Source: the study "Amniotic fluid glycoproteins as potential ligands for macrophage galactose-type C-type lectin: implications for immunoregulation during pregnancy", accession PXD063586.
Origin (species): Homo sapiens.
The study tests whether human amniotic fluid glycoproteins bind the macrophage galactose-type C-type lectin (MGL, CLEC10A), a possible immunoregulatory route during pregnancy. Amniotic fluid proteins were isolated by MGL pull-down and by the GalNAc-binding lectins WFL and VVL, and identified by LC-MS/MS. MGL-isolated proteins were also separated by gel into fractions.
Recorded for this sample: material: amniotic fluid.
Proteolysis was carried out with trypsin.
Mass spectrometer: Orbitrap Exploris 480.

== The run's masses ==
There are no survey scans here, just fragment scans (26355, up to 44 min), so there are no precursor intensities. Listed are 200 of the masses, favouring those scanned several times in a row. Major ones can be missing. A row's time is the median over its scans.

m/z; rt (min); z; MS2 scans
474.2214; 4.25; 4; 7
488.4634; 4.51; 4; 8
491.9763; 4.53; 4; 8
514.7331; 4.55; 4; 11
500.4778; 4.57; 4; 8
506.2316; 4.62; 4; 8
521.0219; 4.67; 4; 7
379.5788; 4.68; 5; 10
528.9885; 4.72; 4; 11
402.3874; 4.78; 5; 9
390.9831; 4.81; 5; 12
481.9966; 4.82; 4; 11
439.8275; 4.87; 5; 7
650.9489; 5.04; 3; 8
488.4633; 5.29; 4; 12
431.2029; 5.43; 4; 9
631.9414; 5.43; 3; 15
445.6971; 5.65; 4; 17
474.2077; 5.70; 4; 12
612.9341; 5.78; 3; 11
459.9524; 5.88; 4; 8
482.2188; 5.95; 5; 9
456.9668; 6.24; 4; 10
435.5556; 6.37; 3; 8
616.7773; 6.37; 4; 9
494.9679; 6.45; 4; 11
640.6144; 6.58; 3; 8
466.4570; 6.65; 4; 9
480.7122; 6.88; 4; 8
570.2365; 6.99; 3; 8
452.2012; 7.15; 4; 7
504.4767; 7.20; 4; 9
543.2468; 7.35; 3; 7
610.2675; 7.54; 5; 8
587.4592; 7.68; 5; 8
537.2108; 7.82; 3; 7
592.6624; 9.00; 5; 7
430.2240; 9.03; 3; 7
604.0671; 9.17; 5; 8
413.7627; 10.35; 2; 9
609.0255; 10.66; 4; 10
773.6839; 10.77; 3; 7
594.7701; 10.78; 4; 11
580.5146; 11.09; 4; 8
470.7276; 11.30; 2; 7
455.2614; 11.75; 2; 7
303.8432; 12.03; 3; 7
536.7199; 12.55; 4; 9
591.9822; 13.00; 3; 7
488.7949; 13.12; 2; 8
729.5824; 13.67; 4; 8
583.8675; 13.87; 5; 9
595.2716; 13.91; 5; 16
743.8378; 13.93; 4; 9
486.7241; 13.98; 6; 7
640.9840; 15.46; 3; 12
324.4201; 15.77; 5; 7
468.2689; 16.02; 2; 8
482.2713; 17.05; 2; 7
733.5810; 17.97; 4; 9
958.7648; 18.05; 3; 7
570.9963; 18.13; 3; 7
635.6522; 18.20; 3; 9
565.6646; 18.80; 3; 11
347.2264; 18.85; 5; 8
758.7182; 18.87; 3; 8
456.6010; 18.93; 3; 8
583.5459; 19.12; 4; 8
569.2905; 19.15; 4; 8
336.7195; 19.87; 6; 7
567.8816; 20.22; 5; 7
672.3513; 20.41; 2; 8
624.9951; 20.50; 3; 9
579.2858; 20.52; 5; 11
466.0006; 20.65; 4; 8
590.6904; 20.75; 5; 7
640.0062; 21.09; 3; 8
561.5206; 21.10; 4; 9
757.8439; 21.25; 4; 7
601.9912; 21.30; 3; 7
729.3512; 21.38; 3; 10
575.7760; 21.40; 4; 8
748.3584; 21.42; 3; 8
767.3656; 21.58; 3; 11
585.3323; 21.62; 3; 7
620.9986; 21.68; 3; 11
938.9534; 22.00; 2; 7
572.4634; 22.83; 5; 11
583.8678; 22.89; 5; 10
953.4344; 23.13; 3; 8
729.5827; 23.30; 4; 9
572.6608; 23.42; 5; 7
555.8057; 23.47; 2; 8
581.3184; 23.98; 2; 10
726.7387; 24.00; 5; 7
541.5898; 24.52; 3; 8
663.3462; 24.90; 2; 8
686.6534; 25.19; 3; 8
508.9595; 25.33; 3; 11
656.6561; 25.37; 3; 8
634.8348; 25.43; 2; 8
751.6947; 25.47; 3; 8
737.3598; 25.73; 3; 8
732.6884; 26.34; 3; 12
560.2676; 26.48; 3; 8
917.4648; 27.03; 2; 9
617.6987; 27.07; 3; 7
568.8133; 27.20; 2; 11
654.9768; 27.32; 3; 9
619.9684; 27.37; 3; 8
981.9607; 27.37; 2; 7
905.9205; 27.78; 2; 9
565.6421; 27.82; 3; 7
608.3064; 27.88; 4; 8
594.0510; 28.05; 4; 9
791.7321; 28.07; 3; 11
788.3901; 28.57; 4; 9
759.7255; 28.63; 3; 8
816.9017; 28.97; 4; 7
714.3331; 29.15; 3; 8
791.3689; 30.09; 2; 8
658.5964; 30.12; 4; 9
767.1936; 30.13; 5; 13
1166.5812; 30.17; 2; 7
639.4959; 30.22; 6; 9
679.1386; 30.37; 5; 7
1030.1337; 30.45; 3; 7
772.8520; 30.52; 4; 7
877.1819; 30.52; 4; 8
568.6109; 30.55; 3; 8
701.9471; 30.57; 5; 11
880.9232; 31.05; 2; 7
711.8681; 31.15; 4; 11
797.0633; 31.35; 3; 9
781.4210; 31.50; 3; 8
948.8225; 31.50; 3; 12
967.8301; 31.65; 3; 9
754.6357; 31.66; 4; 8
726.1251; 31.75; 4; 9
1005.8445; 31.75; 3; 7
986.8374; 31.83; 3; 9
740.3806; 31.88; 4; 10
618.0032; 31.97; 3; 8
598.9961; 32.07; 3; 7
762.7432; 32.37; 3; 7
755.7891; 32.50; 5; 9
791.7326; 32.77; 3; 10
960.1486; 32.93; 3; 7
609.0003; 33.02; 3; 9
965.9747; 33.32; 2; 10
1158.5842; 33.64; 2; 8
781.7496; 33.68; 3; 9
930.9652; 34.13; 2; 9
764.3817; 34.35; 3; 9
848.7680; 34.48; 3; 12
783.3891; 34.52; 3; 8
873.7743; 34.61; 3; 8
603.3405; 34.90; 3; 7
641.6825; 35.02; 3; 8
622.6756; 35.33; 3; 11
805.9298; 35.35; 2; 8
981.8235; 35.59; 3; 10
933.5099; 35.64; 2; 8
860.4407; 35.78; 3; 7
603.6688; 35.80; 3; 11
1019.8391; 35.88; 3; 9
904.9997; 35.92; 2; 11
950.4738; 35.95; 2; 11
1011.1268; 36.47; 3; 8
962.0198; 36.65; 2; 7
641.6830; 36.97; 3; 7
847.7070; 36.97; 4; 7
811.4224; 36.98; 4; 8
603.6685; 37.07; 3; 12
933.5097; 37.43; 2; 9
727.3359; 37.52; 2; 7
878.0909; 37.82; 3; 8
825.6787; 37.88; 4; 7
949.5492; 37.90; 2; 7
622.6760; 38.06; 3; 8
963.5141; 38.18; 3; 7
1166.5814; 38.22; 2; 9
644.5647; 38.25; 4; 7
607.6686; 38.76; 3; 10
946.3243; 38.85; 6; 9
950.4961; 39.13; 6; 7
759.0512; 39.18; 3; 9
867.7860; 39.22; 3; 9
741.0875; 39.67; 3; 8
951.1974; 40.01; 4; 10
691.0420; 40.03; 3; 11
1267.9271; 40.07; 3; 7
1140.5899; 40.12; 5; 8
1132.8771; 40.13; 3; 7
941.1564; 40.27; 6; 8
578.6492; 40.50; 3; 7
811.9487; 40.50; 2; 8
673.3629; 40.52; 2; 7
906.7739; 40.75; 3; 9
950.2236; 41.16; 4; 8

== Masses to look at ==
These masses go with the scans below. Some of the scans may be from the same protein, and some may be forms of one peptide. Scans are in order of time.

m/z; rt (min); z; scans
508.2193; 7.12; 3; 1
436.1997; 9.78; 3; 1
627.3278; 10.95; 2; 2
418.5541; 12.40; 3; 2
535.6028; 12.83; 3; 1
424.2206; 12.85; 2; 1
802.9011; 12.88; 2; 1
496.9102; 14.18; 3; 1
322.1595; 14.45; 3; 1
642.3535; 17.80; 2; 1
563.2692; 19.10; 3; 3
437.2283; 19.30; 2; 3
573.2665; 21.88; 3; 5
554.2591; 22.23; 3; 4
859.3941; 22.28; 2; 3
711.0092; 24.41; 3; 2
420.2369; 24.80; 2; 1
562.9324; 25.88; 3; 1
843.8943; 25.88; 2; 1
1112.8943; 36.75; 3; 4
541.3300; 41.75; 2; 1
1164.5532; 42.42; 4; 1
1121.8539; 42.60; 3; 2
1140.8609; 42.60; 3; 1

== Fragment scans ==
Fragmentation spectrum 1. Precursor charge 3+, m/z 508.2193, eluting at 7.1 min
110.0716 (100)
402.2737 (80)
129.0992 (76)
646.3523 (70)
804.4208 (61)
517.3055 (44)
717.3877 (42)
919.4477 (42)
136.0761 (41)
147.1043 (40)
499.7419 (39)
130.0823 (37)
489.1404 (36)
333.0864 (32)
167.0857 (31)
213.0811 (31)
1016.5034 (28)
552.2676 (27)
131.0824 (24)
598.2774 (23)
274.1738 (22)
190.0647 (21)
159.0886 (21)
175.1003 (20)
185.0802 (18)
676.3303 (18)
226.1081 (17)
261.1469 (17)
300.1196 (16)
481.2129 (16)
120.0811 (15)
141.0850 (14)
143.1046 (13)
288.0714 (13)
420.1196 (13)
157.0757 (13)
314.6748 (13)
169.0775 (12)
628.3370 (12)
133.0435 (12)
Fragment ions: 133.0435 = Imm-C(cam) | 190.0647 = a1 | 300.1196 = internal SPD | 314.6748 = y5-18^2 | 333.0864 = b2 | 420.1196 = b3 | 489.1404 = b4-18 | 517.3055 = y4 | 552.2676 = y10^2 | 628.3370 = y5-18 | 646.3523 = y5 | 717.3877 = y6 | 804.4208 = y7 | 919.4477 = y8 | 1016.5034 = y9
Interpretation: (cam)-C(cam)DSSPDSAEDVRK
Est. probability: 0.85
Not ruled out: C(cam)D(cam)SSPDSAEDVRK (prob. 0.05)
The peaks do not settle the modification site.
From: Alpha-2-HS-glycoprotein (AHSG, P02765)

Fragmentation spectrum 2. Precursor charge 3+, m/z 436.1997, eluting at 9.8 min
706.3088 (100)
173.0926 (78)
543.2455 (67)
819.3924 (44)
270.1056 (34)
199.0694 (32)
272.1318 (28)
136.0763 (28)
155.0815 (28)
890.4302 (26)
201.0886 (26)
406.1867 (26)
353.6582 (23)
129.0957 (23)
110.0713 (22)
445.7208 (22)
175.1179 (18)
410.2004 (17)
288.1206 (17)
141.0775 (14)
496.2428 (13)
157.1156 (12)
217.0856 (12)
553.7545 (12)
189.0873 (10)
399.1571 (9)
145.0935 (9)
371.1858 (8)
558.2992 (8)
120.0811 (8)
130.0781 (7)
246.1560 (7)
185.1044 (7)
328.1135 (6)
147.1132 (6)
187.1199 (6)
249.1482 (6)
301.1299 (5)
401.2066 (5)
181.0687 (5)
Fragment ions: 110.0713 = Imm-H | 136.0763 = Imm-Y | 173.0926 = a2 | 175.1179 = y1 | 201.0886 = b2 | 246.1560 = y2 | 288.1206 = a3 | 301.1299 = internal YH | 353.6582 = y5^2 | 406.1867 = y3 | 410.2004 = y6^2 | 445.7208 = y7^2 | 496.2428 = y8^2 | 543.2455 = y4 | 553.7545 = y9^2 | 706.3088 = y5 | 819.3924 = y6 | 890.4302 = y7
Interpretation: AEDTALYHC(cam)AR
Est. probability: 0.99
From: Immunoglobulin heavy variable 3-20 (IGHV3-20, A0A0C4DH32)

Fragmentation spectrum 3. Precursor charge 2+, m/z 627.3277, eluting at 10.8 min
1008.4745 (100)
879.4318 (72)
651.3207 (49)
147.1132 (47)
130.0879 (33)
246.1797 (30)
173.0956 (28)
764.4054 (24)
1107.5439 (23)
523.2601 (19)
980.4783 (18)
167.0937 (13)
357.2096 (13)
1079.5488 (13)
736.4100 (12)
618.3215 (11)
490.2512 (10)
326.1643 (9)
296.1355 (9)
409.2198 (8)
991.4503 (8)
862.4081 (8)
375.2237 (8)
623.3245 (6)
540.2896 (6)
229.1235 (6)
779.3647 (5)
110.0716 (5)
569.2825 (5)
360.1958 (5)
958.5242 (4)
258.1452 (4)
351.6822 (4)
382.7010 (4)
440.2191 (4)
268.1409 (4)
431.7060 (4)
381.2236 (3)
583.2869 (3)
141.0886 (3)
Fragment ions: 110.0716 = Imm-H | 130.0879 = y1-17 | 147.1132 = y1 | 167.0937 = a1 | 246.1797 = y2 | 268.1409 = a2 | 296.1355 = b2 | 326.1643 = b5^2 | 357.2096 = y3-18 | 375.2237 = y3 | 381.2236 = a3 | 409.2198 = b3 | 431.7060 = b7-17^2 | 440.2191 = b7^2 | 490.2512 = y4 | 523.2601 = b4 | 618.3215 = parent-18^2 | 623.3245 = a5 | 651.3207 = b5 | 736.4100 = a6 | 764.4054 = b6 | 862.4081 = b7-17 | 879.4318 = b7 | 958.5242 = y8 | 980.4783 = a8 | 991.4503 = b8-17 | 1008.4745 = b8 | 1079.5488 = a9 | 1107.5439 = b9
Interpretation: (cam)-HTLNQIDEVK
Est. probability: 0.40
Not ruled out: H(cam)TLNQIDEVK (prob. 0.35)
The peaks do not settle the modification site.
From: Alpha-2-HS-glycoprotein (AHSG, P02765), if the peptide is right

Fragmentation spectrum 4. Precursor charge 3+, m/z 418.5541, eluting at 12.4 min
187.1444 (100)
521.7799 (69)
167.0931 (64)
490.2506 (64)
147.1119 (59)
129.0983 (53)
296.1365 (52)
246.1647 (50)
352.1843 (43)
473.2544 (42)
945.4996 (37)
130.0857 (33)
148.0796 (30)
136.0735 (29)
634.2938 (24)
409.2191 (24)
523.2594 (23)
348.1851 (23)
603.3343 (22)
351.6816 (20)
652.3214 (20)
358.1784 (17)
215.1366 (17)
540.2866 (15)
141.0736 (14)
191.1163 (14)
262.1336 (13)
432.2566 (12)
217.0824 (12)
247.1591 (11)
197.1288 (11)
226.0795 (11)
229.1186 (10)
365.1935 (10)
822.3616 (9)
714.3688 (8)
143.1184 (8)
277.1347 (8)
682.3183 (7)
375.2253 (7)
Fragment ions: 130.0857 = y1-17 | 147.1119 = y1 | 167.0931 = a1 | 187.1444 = internal TL-28 | 197.1288 = internal TL-18 | 215.1366 = internal TL | 229.1186 = internal ID | 262.1336 = b4^2 | 296.1365 = b2 | 375.2253 = y3 | 409.2191 = b3 | 490.2506 = y4 | 521.7799 = y9-17^2 | 523.2594 = b4 | 603.3343 = y5 | 634.2938 = b5-17 | 714.3688 = y6-17
Interpretation: H(cam)TLNQIDEVK
Est. probability: 0.60
Not ruled out: (cam)-HTLNQIDEVK (prob. 0.15)
The peaks do not settle the modification site.
From: Alpha-2-HS-glycoprotein (AHSG, P02765), if the peptide is right

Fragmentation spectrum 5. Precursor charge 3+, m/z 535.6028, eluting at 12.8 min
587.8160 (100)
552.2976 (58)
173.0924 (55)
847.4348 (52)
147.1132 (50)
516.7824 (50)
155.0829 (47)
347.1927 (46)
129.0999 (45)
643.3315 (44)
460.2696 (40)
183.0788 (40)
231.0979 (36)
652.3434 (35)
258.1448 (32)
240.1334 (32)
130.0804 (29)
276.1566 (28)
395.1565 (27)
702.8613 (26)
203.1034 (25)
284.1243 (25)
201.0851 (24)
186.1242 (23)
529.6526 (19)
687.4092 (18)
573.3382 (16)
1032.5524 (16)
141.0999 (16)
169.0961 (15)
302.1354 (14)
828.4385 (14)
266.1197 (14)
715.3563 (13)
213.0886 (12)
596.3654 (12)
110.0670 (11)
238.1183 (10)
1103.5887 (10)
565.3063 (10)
Fragment ions: 147.1132 = y1 | 173.0924 = a2 | 183.0788 = b2-18 | 201.0851 = b2 | 203.1034 = internal TE-28 | 213.0886 = internal TE-18 | 231.0979 = internal TE | 258.1448 = y2-18 | 276.1566 = y2 | 284.1243 = b3-18 | 302.1354 = b3 | 347.1927 = y3 | 516.7824 = y8^2 | 552.2976 = y9^2 | 587.8160 = y10^2 | 643.3315 = y11-18^2 | 652.3434 = y11^2 | 687.4092 = y6 | 702.8613 = y12^2 | 847.4348 = y7 | 1032.5524 = y8 | 1103.5887 = y9
Interpretation: EATEAAK(cam)C(cam)NLLAEK
Est. probability: 0.90
From: Alpha-2-HS-glycoprotein (AHSG, P02765)

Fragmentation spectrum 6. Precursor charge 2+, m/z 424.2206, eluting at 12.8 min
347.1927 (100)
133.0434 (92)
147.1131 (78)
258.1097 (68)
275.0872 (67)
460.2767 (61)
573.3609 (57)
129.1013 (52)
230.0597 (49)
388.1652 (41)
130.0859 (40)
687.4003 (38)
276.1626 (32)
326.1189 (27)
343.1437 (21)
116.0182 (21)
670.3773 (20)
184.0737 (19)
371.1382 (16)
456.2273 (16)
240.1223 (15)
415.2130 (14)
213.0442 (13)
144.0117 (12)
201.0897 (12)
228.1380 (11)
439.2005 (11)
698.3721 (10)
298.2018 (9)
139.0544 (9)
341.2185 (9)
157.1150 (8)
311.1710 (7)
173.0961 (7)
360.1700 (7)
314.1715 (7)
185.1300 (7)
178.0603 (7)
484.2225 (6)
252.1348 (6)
Against scan 5, the neutral mass is about 757.36 Da lighter. The peaks in common include scan 5's y1, y3 and y6.
Fragment ions: 129.1013 = y1-18 | 130.0859 = y1-17 | 133.0434 = a1 | 147.1131 = y1 | 185.1300 = internal LA | 314.1715 = internal LAE | 341.2185 = internal NLL | 347.1927 = y3 | 360.1700 = a3 | 371.1382 = b3-17 | 388.1652 = b3 | 415.2130 = parent-18^2 | 460.2767 = y4 | 484.2225 = b4-17 | 573.3609 = y5 | 670.3773 = y6-17 | 687.4003 = y6
Interpretation: C(cam)NLLAEK
Est. probability: 0.99
From: Alpha-2-HS-glycoprotein (AHSG, P02765)

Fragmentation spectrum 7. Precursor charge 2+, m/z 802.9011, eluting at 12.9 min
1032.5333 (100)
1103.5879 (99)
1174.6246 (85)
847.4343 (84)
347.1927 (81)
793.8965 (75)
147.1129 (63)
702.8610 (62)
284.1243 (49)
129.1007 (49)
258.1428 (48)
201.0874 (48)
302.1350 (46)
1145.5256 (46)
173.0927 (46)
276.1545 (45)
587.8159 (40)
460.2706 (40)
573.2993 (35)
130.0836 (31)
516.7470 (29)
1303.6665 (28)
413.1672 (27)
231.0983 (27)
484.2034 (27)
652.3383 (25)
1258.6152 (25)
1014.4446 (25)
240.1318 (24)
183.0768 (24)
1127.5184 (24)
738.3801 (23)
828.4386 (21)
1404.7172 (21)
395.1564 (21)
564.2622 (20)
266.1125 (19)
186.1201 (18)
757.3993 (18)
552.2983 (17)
Same neutral mass as scan 5, in a different charge state and at about the same time. Shared peaks include scan 5's y2, y3, y7, y9, y9^2, y10^2, y11^2 and y12^2.
Fragment ions: 129.1007 = y1-18 | 147.1129 = y1 | 173.0927 = a2 | 183.0768 = b2-18 | 201.0874 = b2 | 231.0983 = internal TE | 258.1428 = y2-18 | 276.1545 = y2 | 284.1243 = b3-18 | 302.1350 = b3 | 347.1927 = y3 | 413.1672 = b4-18 | 484.2034 = b5-18 | 552.2983 = y9^2 | 564.2622 = b10-18^2 | 587.8159 = y10^2 | 652.3383 = y11^2 | 702.8610 = y12^2 | 738.3801 = y13^2 | 793.8965 = parent-18^2 | 847.4343 = y7 | 1103.5879 = y9 | 1127.5184 = b10-18 | 1145.5256 = b10 | 1174.6246 = y10 | 1258.6152 = b11 | 1303.6665 = y11 | 1404.7172 = y12
Interpretation: EATEAAK(cam)C(cam)NLLAEK
Est. probability: 0.75
From: Alpha-2-HS-glycoprotein (AHSG, P02765), if the peptide is right

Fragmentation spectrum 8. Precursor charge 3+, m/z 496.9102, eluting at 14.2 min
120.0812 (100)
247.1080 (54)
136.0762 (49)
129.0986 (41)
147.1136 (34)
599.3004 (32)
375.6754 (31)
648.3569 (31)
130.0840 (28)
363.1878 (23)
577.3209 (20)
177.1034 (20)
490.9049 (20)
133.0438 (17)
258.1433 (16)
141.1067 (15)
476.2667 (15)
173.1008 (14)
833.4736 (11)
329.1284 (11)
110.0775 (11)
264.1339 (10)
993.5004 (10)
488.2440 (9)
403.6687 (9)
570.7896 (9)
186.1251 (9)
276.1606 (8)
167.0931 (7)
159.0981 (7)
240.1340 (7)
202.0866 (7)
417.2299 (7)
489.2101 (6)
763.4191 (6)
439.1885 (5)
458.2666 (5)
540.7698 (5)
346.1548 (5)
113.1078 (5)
Fragment ions: 120.0812 = Imm-F | 130.0840 = y1-17 | 133.0438 = Imm-C(cam) | 136.0762 = Imm-Y | 147.1136 = y1 | 258.1433 = y2-18 | 264.1339 = a2 | 346.1548 = internal C(cam)K(cam) | 363.1878 = y3 | 458.2666 = y4-18 | 476.2667 = y4 | 490.9049 = parent-18^3 | 570.7896 = y9^2 | 577.3209 = y5 | 599.3004 = y10^2 | 648.3569 = y6 | 833.4736 = y7 | 993.5004 = y8
Interpretation: QYGFC(cam)K(cam)ATLSEK
Est. probability: 0.90
From: Alpha-2-HS-glycoprotein (AHSG, P02765)

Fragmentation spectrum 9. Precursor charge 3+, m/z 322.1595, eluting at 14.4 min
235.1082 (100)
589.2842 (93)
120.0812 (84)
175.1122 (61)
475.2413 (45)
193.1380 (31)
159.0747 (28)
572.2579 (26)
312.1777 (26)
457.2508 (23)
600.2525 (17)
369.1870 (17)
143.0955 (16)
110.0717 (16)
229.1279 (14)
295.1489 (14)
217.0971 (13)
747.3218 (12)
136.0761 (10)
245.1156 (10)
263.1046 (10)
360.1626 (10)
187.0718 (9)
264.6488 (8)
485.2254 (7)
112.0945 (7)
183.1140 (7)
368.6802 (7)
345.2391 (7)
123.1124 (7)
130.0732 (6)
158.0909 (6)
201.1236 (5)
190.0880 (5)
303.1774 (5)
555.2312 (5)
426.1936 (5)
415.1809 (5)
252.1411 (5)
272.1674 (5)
Fragment ions: 110.0717 = Imm-H | 120.0812 = Imm-F | 136.0761 = Imm-Y | 158.0909 = y1-17 | 201.1236 = a2 | 235.1082 = internal DF-28 | 263.1046 = internal DF | 295.1489 = y4^2 | 312.1777 = y2 | 360.1626 = y5-17^2 | 368.6802 = y5^2 | 426.1936 = y6^2 | 475.2413 = y3 | 572.2579 = y4-17 | 589.2842 = y4
Interpretation: LDFNYHR
Est. probability: 0.99
From: Carboxypeptidase M (CPM, P14384)

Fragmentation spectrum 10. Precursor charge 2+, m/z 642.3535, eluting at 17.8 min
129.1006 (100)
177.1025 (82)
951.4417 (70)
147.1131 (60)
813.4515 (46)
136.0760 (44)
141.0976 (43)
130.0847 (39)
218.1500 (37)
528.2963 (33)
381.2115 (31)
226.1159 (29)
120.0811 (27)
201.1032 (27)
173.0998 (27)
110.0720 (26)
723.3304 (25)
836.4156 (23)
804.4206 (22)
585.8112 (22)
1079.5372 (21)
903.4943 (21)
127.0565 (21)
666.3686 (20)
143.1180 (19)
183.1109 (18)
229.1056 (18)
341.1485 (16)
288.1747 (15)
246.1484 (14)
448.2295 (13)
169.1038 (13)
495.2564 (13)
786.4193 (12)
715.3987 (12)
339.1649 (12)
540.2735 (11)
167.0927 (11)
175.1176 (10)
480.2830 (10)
Fragment ions: -
Interpretation: unknown

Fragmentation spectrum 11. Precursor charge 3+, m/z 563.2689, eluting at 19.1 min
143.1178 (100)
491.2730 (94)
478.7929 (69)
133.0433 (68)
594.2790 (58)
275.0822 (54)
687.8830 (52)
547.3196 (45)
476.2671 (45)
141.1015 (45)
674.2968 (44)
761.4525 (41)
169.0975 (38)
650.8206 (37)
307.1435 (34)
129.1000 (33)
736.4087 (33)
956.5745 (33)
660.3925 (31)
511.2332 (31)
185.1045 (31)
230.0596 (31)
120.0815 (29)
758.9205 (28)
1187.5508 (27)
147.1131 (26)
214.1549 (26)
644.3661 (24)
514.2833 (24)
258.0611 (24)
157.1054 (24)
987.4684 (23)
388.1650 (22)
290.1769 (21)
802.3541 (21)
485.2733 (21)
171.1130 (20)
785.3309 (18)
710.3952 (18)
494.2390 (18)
Compared with scan 6, the neutral mass is about 840.36 Da heavier. The peaks in common include scan 6's b3 and y1. Moved by the same mass: scan 6's y3 to 1187.5508 (y9 here).
Fragment ions: 120.0815 = Imm-F | 133.0433 = a1 | 147.1131 = y1 | 275.0822 = b2 | 307.1435 = y2 | 388.1650 = b3 | 494.2390 = y7^2 | 511.2332 = y4 | 594.2790 = y9^2 | 650.8206 = y10^2 | 674.2968 = y5 | 785.3309 = y6-17 | 802.3541 = y6 | 987.4684 = y7 | 1187.5508 = y9
Interpretation: C(cam)NLLAEK(cam)QYGFC(cam)K
Est. probability: 0.90
From: Alpha-2-HS-glycoprotein (AHSG, P02765)

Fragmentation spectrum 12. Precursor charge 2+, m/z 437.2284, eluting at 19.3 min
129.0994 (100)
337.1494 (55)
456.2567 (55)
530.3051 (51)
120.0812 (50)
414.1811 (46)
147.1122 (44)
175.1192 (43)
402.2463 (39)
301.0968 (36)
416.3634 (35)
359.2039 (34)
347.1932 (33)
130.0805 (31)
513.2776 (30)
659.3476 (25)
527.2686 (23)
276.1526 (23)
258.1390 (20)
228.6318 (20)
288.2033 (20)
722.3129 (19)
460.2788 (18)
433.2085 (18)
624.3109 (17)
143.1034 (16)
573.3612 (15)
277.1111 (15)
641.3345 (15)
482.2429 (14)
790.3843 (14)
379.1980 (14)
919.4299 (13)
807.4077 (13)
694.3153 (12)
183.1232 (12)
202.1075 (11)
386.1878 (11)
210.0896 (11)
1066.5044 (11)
Compared with scan 6, the neutral mass is about 26.02 Da heavier. The peaks in common include that scan's y1, y3, y4 and y5. Moved by the same mass: scan 6's b3 to 414.1811.
Fragment ions: 147.1122 = y1 | 276.1526 = y2 | 301.0968 = b2 | 347.1932 = y3 | 386.1878 = a3 | 414.1811 = b3 | 460.2788 = y4 | 527.2686 = b4 | 573.3612 = y5
Interpretation: (+26)-C(cam)NLLAEK
Est. probability: 0.90
From: Alpha-2-HS-glycoprotein (AHSG, P02765)

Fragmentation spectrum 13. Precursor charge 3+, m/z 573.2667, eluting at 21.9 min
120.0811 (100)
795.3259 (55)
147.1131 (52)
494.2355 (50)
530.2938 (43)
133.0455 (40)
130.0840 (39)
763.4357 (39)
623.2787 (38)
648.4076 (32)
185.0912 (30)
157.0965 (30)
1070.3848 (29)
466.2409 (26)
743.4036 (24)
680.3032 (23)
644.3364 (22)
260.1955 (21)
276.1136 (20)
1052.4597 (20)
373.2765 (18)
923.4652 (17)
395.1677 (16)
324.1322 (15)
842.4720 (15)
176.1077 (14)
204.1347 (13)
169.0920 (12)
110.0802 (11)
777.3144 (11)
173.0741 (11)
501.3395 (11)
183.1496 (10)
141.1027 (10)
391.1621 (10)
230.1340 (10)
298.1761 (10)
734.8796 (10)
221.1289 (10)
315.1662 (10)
Fragment ions: 120.0811 = Imm-F | 130.0840 = y1-17 | 147.1131 = y1 | 260.1955 = y2 | 324.1322 = b2 | 391.1621 = internal DFQ | 395.1677 = b3 | 466.2409 = a4 | 494.2355 = b4 | 501.3395 = y4 | 623.2787 = b5 | 648.4076 = y5 | 680.3032 = b6 | 763.4357 = y6 | 777.3144 = b7-18 | 795.3259 = b7 | 923.4652 = y7 | 1070.3848 = b9
Interpretation: (cam)-EHAVEGDC(cam)DFQLLK
Est. probability: 0.50
Not ruled out: EH(cam)AVEGDC(cam)DFQLLK (prob. 0.20)
The peaks do not settle the modification site.
From: Alpha-2-HS-glycoprotein (AHSG, P02765), if the peptide is right

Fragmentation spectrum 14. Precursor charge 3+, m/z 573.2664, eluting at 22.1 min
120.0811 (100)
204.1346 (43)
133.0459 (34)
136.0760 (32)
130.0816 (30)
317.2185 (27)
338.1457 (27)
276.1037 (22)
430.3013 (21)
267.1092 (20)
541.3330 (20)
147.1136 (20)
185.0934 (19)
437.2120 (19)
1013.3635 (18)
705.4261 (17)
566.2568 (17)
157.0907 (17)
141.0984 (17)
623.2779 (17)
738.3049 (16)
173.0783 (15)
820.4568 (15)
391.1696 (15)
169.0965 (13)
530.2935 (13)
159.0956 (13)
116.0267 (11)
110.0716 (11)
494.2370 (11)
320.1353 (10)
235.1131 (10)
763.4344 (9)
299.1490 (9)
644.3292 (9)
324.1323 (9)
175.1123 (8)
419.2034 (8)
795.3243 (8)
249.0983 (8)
Fragment ions: -
Interpretation: unknown

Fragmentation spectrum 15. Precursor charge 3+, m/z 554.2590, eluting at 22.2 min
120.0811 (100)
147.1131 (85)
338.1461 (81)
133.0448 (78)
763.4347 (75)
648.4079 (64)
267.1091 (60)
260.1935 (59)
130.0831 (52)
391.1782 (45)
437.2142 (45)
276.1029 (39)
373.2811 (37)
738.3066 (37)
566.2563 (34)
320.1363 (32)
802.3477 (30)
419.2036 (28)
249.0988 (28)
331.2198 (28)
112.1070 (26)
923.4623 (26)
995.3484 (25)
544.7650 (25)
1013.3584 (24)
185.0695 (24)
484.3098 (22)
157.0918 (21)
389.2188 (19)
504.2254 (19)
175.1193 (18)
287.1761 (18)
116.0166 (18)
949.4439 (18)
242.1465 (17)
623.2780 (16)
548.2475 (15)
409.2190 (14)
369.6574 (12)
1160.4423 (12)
Fragment ions: 120.0811 = Imm-F | 133.0448 = Imm-C(cam) | 147.1131 = y1 | 249.0988 = b2-18 | 260.1935 = y2 | 267.1091 = b2 | 320.1363 = b3-18 | 338.1461 = b3 | 369.6574 = b7^2 | 373.2811 = y3 | 389.2188 = internal FQL | 409.2190 = a4 | 419.2036 = b4-18 | 437.2142 = b4 | 484.3098 = y4-17 | 566.2563 = b5 | 623.2780 = b6 | 648.4079 = y5 | 738.3066 = b7 | 763.4347 = y6 | 923.4623 = y7 | 995.3484 = b9-18 | 1013.3584 = b9
Interpretation: EHAVEGDC(cam)DFQLLK
Est. probability: 0.99
From: Alpha-2-HS-glycoprotein (AHSG, P02765)

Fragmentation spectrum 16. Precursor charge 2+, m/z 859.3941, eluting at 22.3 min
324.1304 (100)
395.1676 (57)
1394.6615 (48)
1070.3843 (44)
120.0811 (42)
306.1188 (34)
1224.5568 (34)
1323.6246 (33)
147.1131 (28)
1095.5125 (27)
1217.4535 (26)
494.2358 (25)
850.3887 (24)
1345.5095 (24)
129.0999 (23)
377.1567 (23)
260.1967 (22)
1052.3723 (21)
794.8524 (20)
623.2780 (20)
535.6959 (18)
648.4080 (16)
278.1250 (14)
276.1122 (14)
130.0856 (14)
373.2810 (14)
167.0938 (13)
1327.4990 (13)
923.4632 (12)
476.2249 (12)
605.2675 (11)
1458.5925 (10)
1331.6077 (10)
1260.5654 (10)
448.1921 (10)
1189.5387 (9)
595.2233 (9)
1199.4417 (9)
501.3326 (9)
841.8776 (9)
Fragment ions: 120.0811 = Imm-F | 130.0856 = y1-17 | 147.1131 = y1 | 260.1967 = y2 | 306.1188 = b2-18 | 324.1304 = b2 | 373.2810 = y3 | 377.1567 = b3-18 | 395.1676 = b3 | 476.2249 = b4-18 | 494.2358 = b4 | 535.6959 = b9^2 | 605.2675 = b5-18 | 623.2780 = b5 | 648.4080 = y5 | 850.3887 = parent-18^2 | 923.4632 = y7 | 1052.3723 = b9-18 | 1070.3843 = b9 | 1095.5125 = y9 | 1199.4417 = b10-18 | 1217.4535 = b10 | 1224.5568 = y10 | 1323.6246 = y11 | 1327.4990 = b11-18 | 1345.5095 = b11 | 1394.6615 = y12 | 1458.5925 = b12
Interpretation: EH(cam)AVEGDC(cam)DFQLLK
Est. probability: 0.45
Not ruled out: (cam)-EHAVEGDC(cam)DFQLLK (prob. 0.15); E(cam)HAVEGDC(cam)DFQLLK (prob. 0.10)
The peaks do not settle the modification site.
From: Alpha-2-HS-glycoprotein (AHSG, P02765), if the peptide is right

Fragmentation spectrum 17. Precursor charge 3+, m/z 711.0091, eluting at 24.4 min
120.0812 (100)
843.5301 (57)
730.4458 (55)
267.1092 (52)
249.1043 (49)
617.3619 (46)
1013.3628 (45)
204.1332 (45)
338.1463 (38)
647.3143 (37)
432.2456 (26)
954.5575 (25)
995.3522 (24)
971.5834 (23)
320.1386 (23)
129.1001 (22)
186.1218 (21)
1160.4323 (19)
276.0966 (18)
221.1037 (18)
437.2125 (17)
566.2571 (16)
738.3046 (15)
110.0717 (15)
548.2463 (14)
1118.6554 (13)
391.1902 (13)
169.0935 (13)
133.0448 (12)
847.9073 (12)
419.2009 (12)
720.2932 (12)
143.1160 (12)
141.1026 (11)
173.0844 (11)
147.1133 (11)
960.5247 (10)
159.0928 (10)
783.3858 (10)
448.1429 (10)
Relative to scan 15, this peptide measures about 470.25 Da heavier. The peaks in common include scan 15's b2, b3, b4, b5, b7, b9 and y1. Shifted by that mass: scan 15's y2 to 730.4458 (y6 here), y3 to 843.5301 (y7 here), y5 to 1118.6554 (y9 here).
Fragment ions: 110.0717 = Imm-H | 120.0812 = Imm-F | 133.0448 = Imm-C(cam) | 147.1133 = y1 | 186.1218 = y2-18 | 204.1332 = y2 | 267.1092 = b2 | 320.1386 = b3-18 | 338.1463 = b3 | 419.2009 = b4-18 | 432.2456 = y4 | 437.2125 = b4 | 548.2463 = b5-18 | 566.2571 = b5 | 617.3619 = y5 | 720.2932 = b7-18 | 730.4458 = y6 | 738.3046 = b7 | 783.3858 = y13^2 | 843.5301 = y7 | 847.9073 = y14^2 | 954.5575 = y8-17 | 971.5834 = y8 | 995.3522 = b9-18 | 1013.3628 = b9 | 1118.6554 = y9 | 1160.4323 = b10
Interpretation: EHAVEGDC(cam)DFQLLK(cam)LDGK
Est. probability: 0.90
From: Alpha-2-HS-glycoprotein (AHSG, P02765)

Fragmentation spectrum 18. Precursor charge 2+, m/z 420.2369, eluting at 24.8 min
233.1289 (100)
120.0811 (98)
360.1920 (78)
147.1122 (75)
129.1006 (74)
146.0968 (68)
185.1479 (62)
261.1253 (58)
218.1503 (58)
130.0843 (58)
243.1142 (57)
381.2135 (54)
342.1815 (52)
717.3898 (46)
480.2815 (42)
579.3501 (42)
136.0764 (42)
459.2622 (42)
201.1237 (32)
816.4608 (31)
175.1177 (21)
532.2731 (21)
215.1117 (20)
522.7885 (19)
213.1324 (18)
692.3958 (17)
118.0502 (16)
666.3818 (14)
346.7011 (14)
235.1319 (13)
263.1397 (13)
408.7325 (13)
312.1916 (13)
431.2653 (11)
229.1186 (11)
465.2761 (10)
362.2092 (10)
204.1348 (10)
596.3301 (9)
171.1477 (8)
Fragment ions: 120.0811 = Imm-F | 129.1006 = y1-18 | 130.0843 = y1-17 | 136.0764 = Imm-Y | 146.0968 = a1 | 147.1122 = y1 | 201.1237 = y2-17 | 218.1503 = y2 | 233.1289 = a2 | 243.1142 = b2-18 | 261.1253 = b2 | 263.1397 = internal VY | 342.1815 = b3-18 | 360.1920 = b3 | 362.2092 = internal VVY | 381.2135 = y3 | 431.2653 = a4 | 459.2622 = b4 | 480.2815 = y4 | 579.3501 = y5 | 666.3818 = y6
Interpretation: (+26)-FSVVYAK
Est. probability: 0.85
From: Alpha-2-HS-glycoprotein (AHSG, P02765)

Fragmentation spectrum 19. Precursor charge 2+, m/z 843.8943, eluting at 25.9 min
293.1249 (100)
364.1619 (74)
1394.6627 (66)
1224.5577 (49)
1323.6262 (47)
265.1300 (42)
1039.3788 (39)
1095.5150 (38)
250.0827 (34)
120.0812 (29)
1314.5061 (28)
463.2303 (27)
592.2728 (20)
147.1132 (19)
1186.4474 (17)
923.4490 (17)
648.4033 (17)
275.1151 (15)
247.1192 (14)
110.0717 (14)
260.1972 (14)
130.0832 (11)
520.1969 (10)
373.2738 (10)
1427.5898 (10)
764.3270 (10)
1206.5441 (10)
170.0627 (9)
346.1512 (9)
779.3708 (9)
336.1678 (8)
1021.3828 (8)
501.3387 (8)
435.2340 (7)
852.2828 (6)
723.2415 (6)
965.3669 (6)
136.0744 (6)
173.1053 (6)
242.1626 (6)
Compared with scan 15, this peptide measures about 26.02 Da heavier. Recurring here: that scan's y1, y2 and y5. Shifted by that mass: scan 15's b2 to 293.1249, b3 to 364.1619, b4 to 463.2303, b5 to 592.2728, b7 to 764.3270.
Fragment ions: 110.0717 = Imm-H | 120.0812 = Imm-F | 147.1132 = y1 | 260.1972 = y2 | 265.1300 = a2 | 275.1151 = b2-18 | 293.1249 = b2 | 336.1678 = a3 | 346.1512 = b3-18 | 364.1619 = b3 | 435.2340 = a4 | 463.2303 = b4 | 501.3387 = y4 | 520.1969 = b9^2 | 592.2728 = b5 | 648.4033 = y5 | 764.3270 = b7 | 1039.3788 = b9 | 1095.5150 = y9 | 1186.4474 = b10 | 1206.5441 = y10-18 | 1224.5577 = y10 | 1314.5061 = b11 | 1323.6262 = y11 | 1394.6627 = y12 | 1427.5898 = b12
Interpretation: (+26)-EHAVEGDC(cam)DFQLLK
Est. probability: 0.85
From: Alpha-2-HS-glycoprotein (AHSG, P02765)

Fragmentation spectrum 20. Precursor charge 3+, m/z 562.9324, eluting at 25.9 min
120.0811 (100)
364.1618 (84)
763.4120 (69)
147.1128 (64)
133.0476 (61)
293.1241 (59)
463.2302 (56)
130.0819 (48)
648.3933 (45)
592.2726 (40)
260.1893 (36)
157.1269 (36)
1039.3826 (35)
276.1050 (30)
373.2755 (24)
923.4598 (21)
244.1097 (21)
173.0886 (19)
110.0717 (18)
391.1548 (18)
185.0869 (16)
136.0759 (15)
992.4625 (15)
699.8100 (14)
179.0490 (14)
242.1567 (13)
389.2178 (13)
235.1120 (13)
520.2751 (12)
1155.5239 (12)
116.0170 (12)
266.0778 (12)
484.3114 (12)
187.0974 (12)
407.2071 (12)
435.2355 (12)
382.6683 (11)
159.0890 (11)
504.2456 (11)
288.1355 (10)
Same neutral mass as scan 19, in a different charge state and at about the same time. The peaks in common include scan 19's b2, b3, b4, b5, b9 and y1.
Fragment ions: 110.0717 = Imm-H | 120.0811 = Imm-F | 147.1128 = y1 | 293.1241 = b2 | 364.1618 = b3 | 382.6683 = b7^2 | 389.2178 = internal FQL | 435.2355 = a4 | 463.2302 = b4 | 484.3114 = y4-17 | 504.2456 = internal DFQL | 592.2726 = b5 | 923.4598 = y7 | 1039.3826 = b9
Interpretation: (+26)-EHAVEGDC(cam)DFQLLK
Est. probability: 0.90
From: Alpha-2-HS-glycoprotein (AHSG, P02765)

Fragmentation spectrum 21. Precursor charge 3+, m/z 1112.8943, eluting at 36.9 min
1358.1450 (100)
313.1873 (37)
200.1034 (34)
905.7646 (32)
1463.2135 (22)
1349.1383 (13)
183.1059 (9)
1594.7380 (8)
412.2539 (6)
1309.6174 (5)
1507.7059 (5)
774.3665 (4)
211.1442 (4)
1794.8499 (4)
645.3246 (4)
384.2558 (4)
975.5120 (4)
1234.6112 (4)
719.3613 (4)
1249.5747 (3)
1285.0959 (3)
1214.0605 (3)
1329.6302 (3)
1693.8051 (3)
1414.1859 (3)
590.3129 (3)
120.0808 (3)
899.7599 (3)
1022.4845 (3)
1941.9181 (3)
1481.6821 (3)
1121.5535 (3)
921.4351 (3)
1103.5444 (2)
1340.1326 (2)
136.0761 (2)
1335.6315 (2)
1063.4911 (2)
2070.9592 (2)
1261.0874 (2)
Fragment ions: 120.0808 = Imm-F | 136.0761 = Imm-Y | 200.1034 = b2 | 211.1442 = internal PL | 313.1873 = b3 | 412.2539 = b4 | 590.3129 = y6 | 645.3246 = internal PPSTYV | 719.3613 = y7 | 975.5120 = y9 | 1234.6112 = y11 | 1261.0874 = y23^2 | 1309.6174 = y24^2 | 1349.1383 = y25-18^2 | 1358.1450 = y25^2 | 1463.2135 = y27^2 | 1507.7059 = y14 | 1594.7380 = y15 | 1693.8051 = y16 | 1794.8499 = y17 | 1941.9181 = y18 | 2070.9592 = y19
Interpretation: AQLVPLPPSTYVEFTVSGTDC(cam)VAK(cam)EATEAAK
Est. probability: 0.70
From: Alpha-2-HS-glycoprotein (AHSG, P02765), if the peptide is right

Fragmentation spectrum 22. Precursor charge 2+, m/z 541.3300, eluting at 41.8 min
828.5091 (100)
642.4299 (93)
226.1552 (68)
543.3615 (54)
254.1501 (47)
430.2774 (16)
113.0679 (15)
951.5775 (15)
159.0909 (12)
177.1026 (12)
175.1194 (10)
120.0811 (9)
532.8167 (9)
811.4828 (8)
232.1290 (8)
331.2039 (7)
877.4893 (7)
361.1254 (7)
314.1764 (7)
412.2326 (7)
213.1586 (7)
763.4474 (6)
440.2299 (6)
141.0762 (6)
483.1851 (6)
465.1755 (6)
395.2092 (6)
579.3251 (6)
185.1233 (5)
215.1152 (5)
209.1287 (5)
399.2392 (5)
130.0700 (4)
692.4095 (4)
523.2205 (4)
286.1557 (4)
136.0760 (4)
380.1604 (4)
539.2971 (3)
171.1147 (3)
Fragment ions: 159.0909 = Imm-W | 175.1194 = y1 | 213.1586 = internal VL | 215.1152 = y2-17 | 226.1552 = a2 | 254.1501 = b2 | 286.1557 = internal WV | 399.2392 = internal LWV | 412.2326 = a3 | 430.2774 = y4 | 440.2299 = b3 | 532.8167 = parent-17^2 | 539.2971 = b4 | 543.3615 = y5 | 642.4299 = y6 | 811.4828 = y7-17 | 828.5091 = y7
Interpretation: (+26)-NLWVLVVGR
Est. probability: 0.85
From: Carboxypeptidase M (CPM, P14384)

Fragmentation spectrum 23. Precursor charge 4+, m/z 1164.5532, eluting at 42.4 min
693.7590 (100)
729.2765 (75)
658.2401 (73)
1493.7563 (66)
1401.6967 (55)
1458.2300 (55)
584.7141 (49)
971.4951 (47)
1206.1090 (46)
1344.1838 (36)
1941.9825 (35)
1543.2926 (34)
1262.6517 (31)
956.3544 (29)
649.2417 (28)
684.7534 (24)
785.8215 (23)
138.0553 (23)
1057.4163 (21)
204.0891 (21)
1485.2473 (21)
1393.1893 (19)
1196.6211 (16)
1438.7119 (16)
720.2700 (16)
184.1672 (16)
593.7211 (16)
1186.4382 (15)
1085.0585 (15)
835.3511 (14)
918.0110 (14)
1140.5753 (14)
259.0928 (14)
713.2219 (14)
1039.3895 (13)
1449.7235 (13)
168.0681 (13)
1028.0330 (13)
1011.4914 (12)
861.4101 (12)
Fragment ions: 259.0928 = internal EE | 713.2219 = b6-17 | 956.3544 = b8 | 971.4951 = y15^2 | 1028.0330 = y16^2 | 1039.3895 = b9-18 | 1085.0585 = y17^2 | 1140.5753 = y18-17^2 | 1186.4382 = b10 | 1206.1090 = y19^2 | 1262.6517 = y20^2 | 1344.1838 = y21^2 | 1393.1893 = y22-17^2 | 1401.6967 = y22^2 | 1449.7235 = y23-17^2 | 1458.2300 = y23^2 | 1485.2473 = y24-17^2 | 1493.7563 = y24^2 | 1543.2926 = y25^2 | 1941.9825 = y15
Interpretation: QPNC(cam)DDPETEEAALVAIDYINQNLPWGYKHTLNQIDEVK(glut)
Est. probability: 0.30
Not ruled out: QPNC(cam)DDPETEEAALVAIDYINQNLPWGYK(glut)HTLNQIDEVK (prob. 0.05)
The peaks do not settle the modification site.
From: Alpha-2-HS-glycoprotein (AHSG, P02765), if the peptide is right

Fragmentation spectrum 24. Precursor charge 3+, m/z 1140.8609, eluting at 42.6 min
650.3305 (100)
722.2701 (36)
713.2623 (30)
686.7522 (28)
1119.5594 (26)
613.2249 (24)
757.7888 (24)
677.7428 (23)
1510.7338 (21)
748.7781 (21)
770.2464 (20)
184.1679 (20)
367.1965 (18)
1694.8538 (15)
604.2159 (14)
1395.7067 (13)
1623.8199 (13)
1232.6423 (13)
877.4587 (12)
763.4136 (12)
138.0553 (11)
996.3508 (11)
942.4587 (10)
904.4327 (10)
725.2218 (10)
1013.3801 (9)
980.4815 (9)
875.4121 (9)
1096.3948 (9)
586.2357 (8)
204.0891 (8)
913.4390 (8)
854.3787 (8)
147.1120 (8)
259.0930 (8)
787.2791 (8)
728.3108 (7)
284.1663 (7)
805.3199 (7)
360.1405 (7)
Fragment ions: 147.1120 = y1 | 259.0930 = internal EE | 360.1405 = internal ETE | 367.1965 = y3 | 586.2357 = internal PETEE | 650.3305 = y5 | 763.4136 = y6 | 770.2464 = b6-17 | 877.4587 = y7 | 1096.3948 = b9-18 | 1119.5594 = y9 | 1232.6423 = y10 | 1395.7067 = y11 | 1510.7338 = y12 | 1623.8199 = y13 | 1694.8538 = y14
Interpretation: (cam)-QPNC(cam)DDPETEEAALVAIDYINQNLPWGYK
Est. probability: 0.20
Not ruled out: QPNC(cam)D(cam)DPETEEAALVAIDYINQNLPWGYK (prob. 0.10); QPNC(cam)DD(cam)PETEEAALVAIDYINQNLPWGYK (prob. 0.10)
The peaks do not settle the modification site.
From: Alpha-2-HS-glycoprotein (AHSG, P02765), if the peptide is right

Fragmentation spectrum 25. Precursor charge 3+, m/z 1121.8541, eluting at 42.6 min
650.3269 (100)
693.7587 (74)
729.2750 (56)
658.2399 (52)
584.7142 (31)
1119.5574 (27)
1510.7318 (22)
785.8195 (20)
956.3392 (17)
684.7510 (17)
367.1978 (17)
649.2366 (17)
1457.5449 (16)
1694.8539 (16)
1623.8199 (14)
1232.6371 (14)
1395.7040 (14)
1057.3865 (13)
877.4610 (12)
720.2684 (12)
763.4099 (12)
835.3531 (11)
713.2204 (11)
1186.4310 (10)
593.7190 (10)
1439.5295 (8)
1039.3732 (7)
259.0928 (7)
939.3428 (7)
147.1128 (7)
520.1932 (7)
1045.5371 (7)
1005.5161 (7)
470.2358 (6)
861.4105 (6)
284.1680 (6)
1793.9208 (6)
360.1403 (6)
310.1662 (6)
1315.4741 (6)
Fragment ions: 147.1128 = y1 | 259.0928 = internal EE | 360.1403 = internal ETE | 367.1978 = y3 | 470.2358 = internal INQN | 650.3269 = y5 | 713.2204 = b6-17 | 763.4099 = y6 | 877.4610 = y7 | 956.3392 = b8 | 1005.5161 = y8 | 1039.3732 = b9-18 | 1057.3865 = b9 | 1119.5574 = y9 | 1186.4310 = b10 | 1232.6371 = y10 | 1315.4741 = b11 | 1395.7040 = y11 | 1439.5295 = b13-18 | 1457.5449 = b13 | 1510.7318 = y12 | 1623.8199 = y13 | 1694.8539 = y14 | 1793.9208 = y15
Interpretation: QPNC(cam)DDPETEEAALVAIDYINQNLPWGYK
Est. probability: 0.85
Not ruled out: PQNC(cam)DDPETEEAALVAIDYINQNLPWGYK (prob. 0.10)
The peaks leave doubt about the order of one residue pair.
From: Alpha-2-HS-glycoprotein (AHSG, P02765)

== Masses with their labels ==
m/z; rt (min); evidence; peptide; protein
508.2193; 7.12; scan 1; (cam)-C(cam)DSSPDSAEDVRK (site uncertain); AHSG
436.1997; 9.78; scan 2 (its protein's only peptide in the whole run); AEDTALYHC(cam)AR; IGHV3-20 (rests on one peptide)
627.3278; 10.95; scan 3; (cam)-HTLNQIDEVK (only a guess); AHSG, if the peptide is right
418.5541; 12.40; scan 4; H(cam)TLNQIDEVK (uncertain); AHSG, if the peptide is right
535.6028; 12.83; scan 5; EATEAAK(cam)C(cam)NLLAEK; AHSG
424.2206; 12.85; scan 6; C(cam)NLLAEK; AHSG
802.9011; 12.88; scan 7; EATEAAK(cam)C(cam)NLLAEK (uncertain); AHSG, if the peptide is right
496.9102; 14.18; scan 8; QYGFC(cam)K(cam)ATLSEK; AHSG
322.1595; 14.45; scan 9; LDFNYHR; CPM
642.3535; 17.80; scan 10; no label; -
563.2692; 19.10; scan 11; C(cam)NLLAEK(cam)QYGFC(cam)K; AHSG
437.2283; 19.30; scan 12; (+26)-C(cam)NLLAEK; AHSG
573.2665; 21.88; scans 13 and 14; (cam)-EHAVEGDC(cam)DFQLLK (uncertain); AHSG, if the peptide is right
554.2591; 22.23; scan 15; EHAVEGDC(cam)DFQLLK; AHSG
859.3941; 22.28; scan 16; EH(cam)AVEGDC(cam)DFQLLK (only a guess); AHSG, if the peptide is right
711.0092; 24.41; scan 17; EHAVEGDC(cam)DFQLLK(cam)LDGK; AHSG
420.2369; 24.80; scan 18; (+26)-FSVVYAK; AHSG
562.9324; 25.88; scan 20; (+26)-EHAVEGDC(cam)DFQLLK; AHSG
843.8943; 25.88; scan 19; (+26)-EHAVEGDC(cam)DFQLLK; AHSG
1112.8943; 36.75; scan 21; AQLVPLPPSTYVEFTVSGTDC(cam)VAK(cam)EATEAAK (uncertain); AHSG, if the peptide is right
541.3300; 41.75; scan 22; (+26)-NLWVLVVGR; CPM
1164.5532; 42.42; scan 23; QPNC(cam)DDPETEEAALVAIDYINQNLPWGYKHTLNQIDEVK(glut) (only a guess); AHSG, if the peptide is right
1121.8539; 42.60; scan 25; QPNC(cam)DDPETEEAALVAIDYINQNLPWGYK; AHSG
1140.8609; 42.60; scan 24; (cam)-QPNC(cam)DDPETEEAALVAIDYINQNLPWGYK (only a guess); AHSG, if the peptide is right

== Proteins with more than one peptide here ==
- Scans 1, 5, 6, 8, 11, 12, 15, 17, 18, 19, 20 and 25: 9 peptides of Alpha-2-HS-glycoprotein (AHSG, P02765). These scans cover residues 29-57, 107-144 and 212-237 of its 367 residues. Scans 3, 4, 7, 13, 16, 21, 23 and 24 may belong here too.
- Scans 9 and 22: 2 peptides of Carboxypeptidase M (CPM, P14384). These scans cover residues 18-24 and 56-64 of its 443 residues.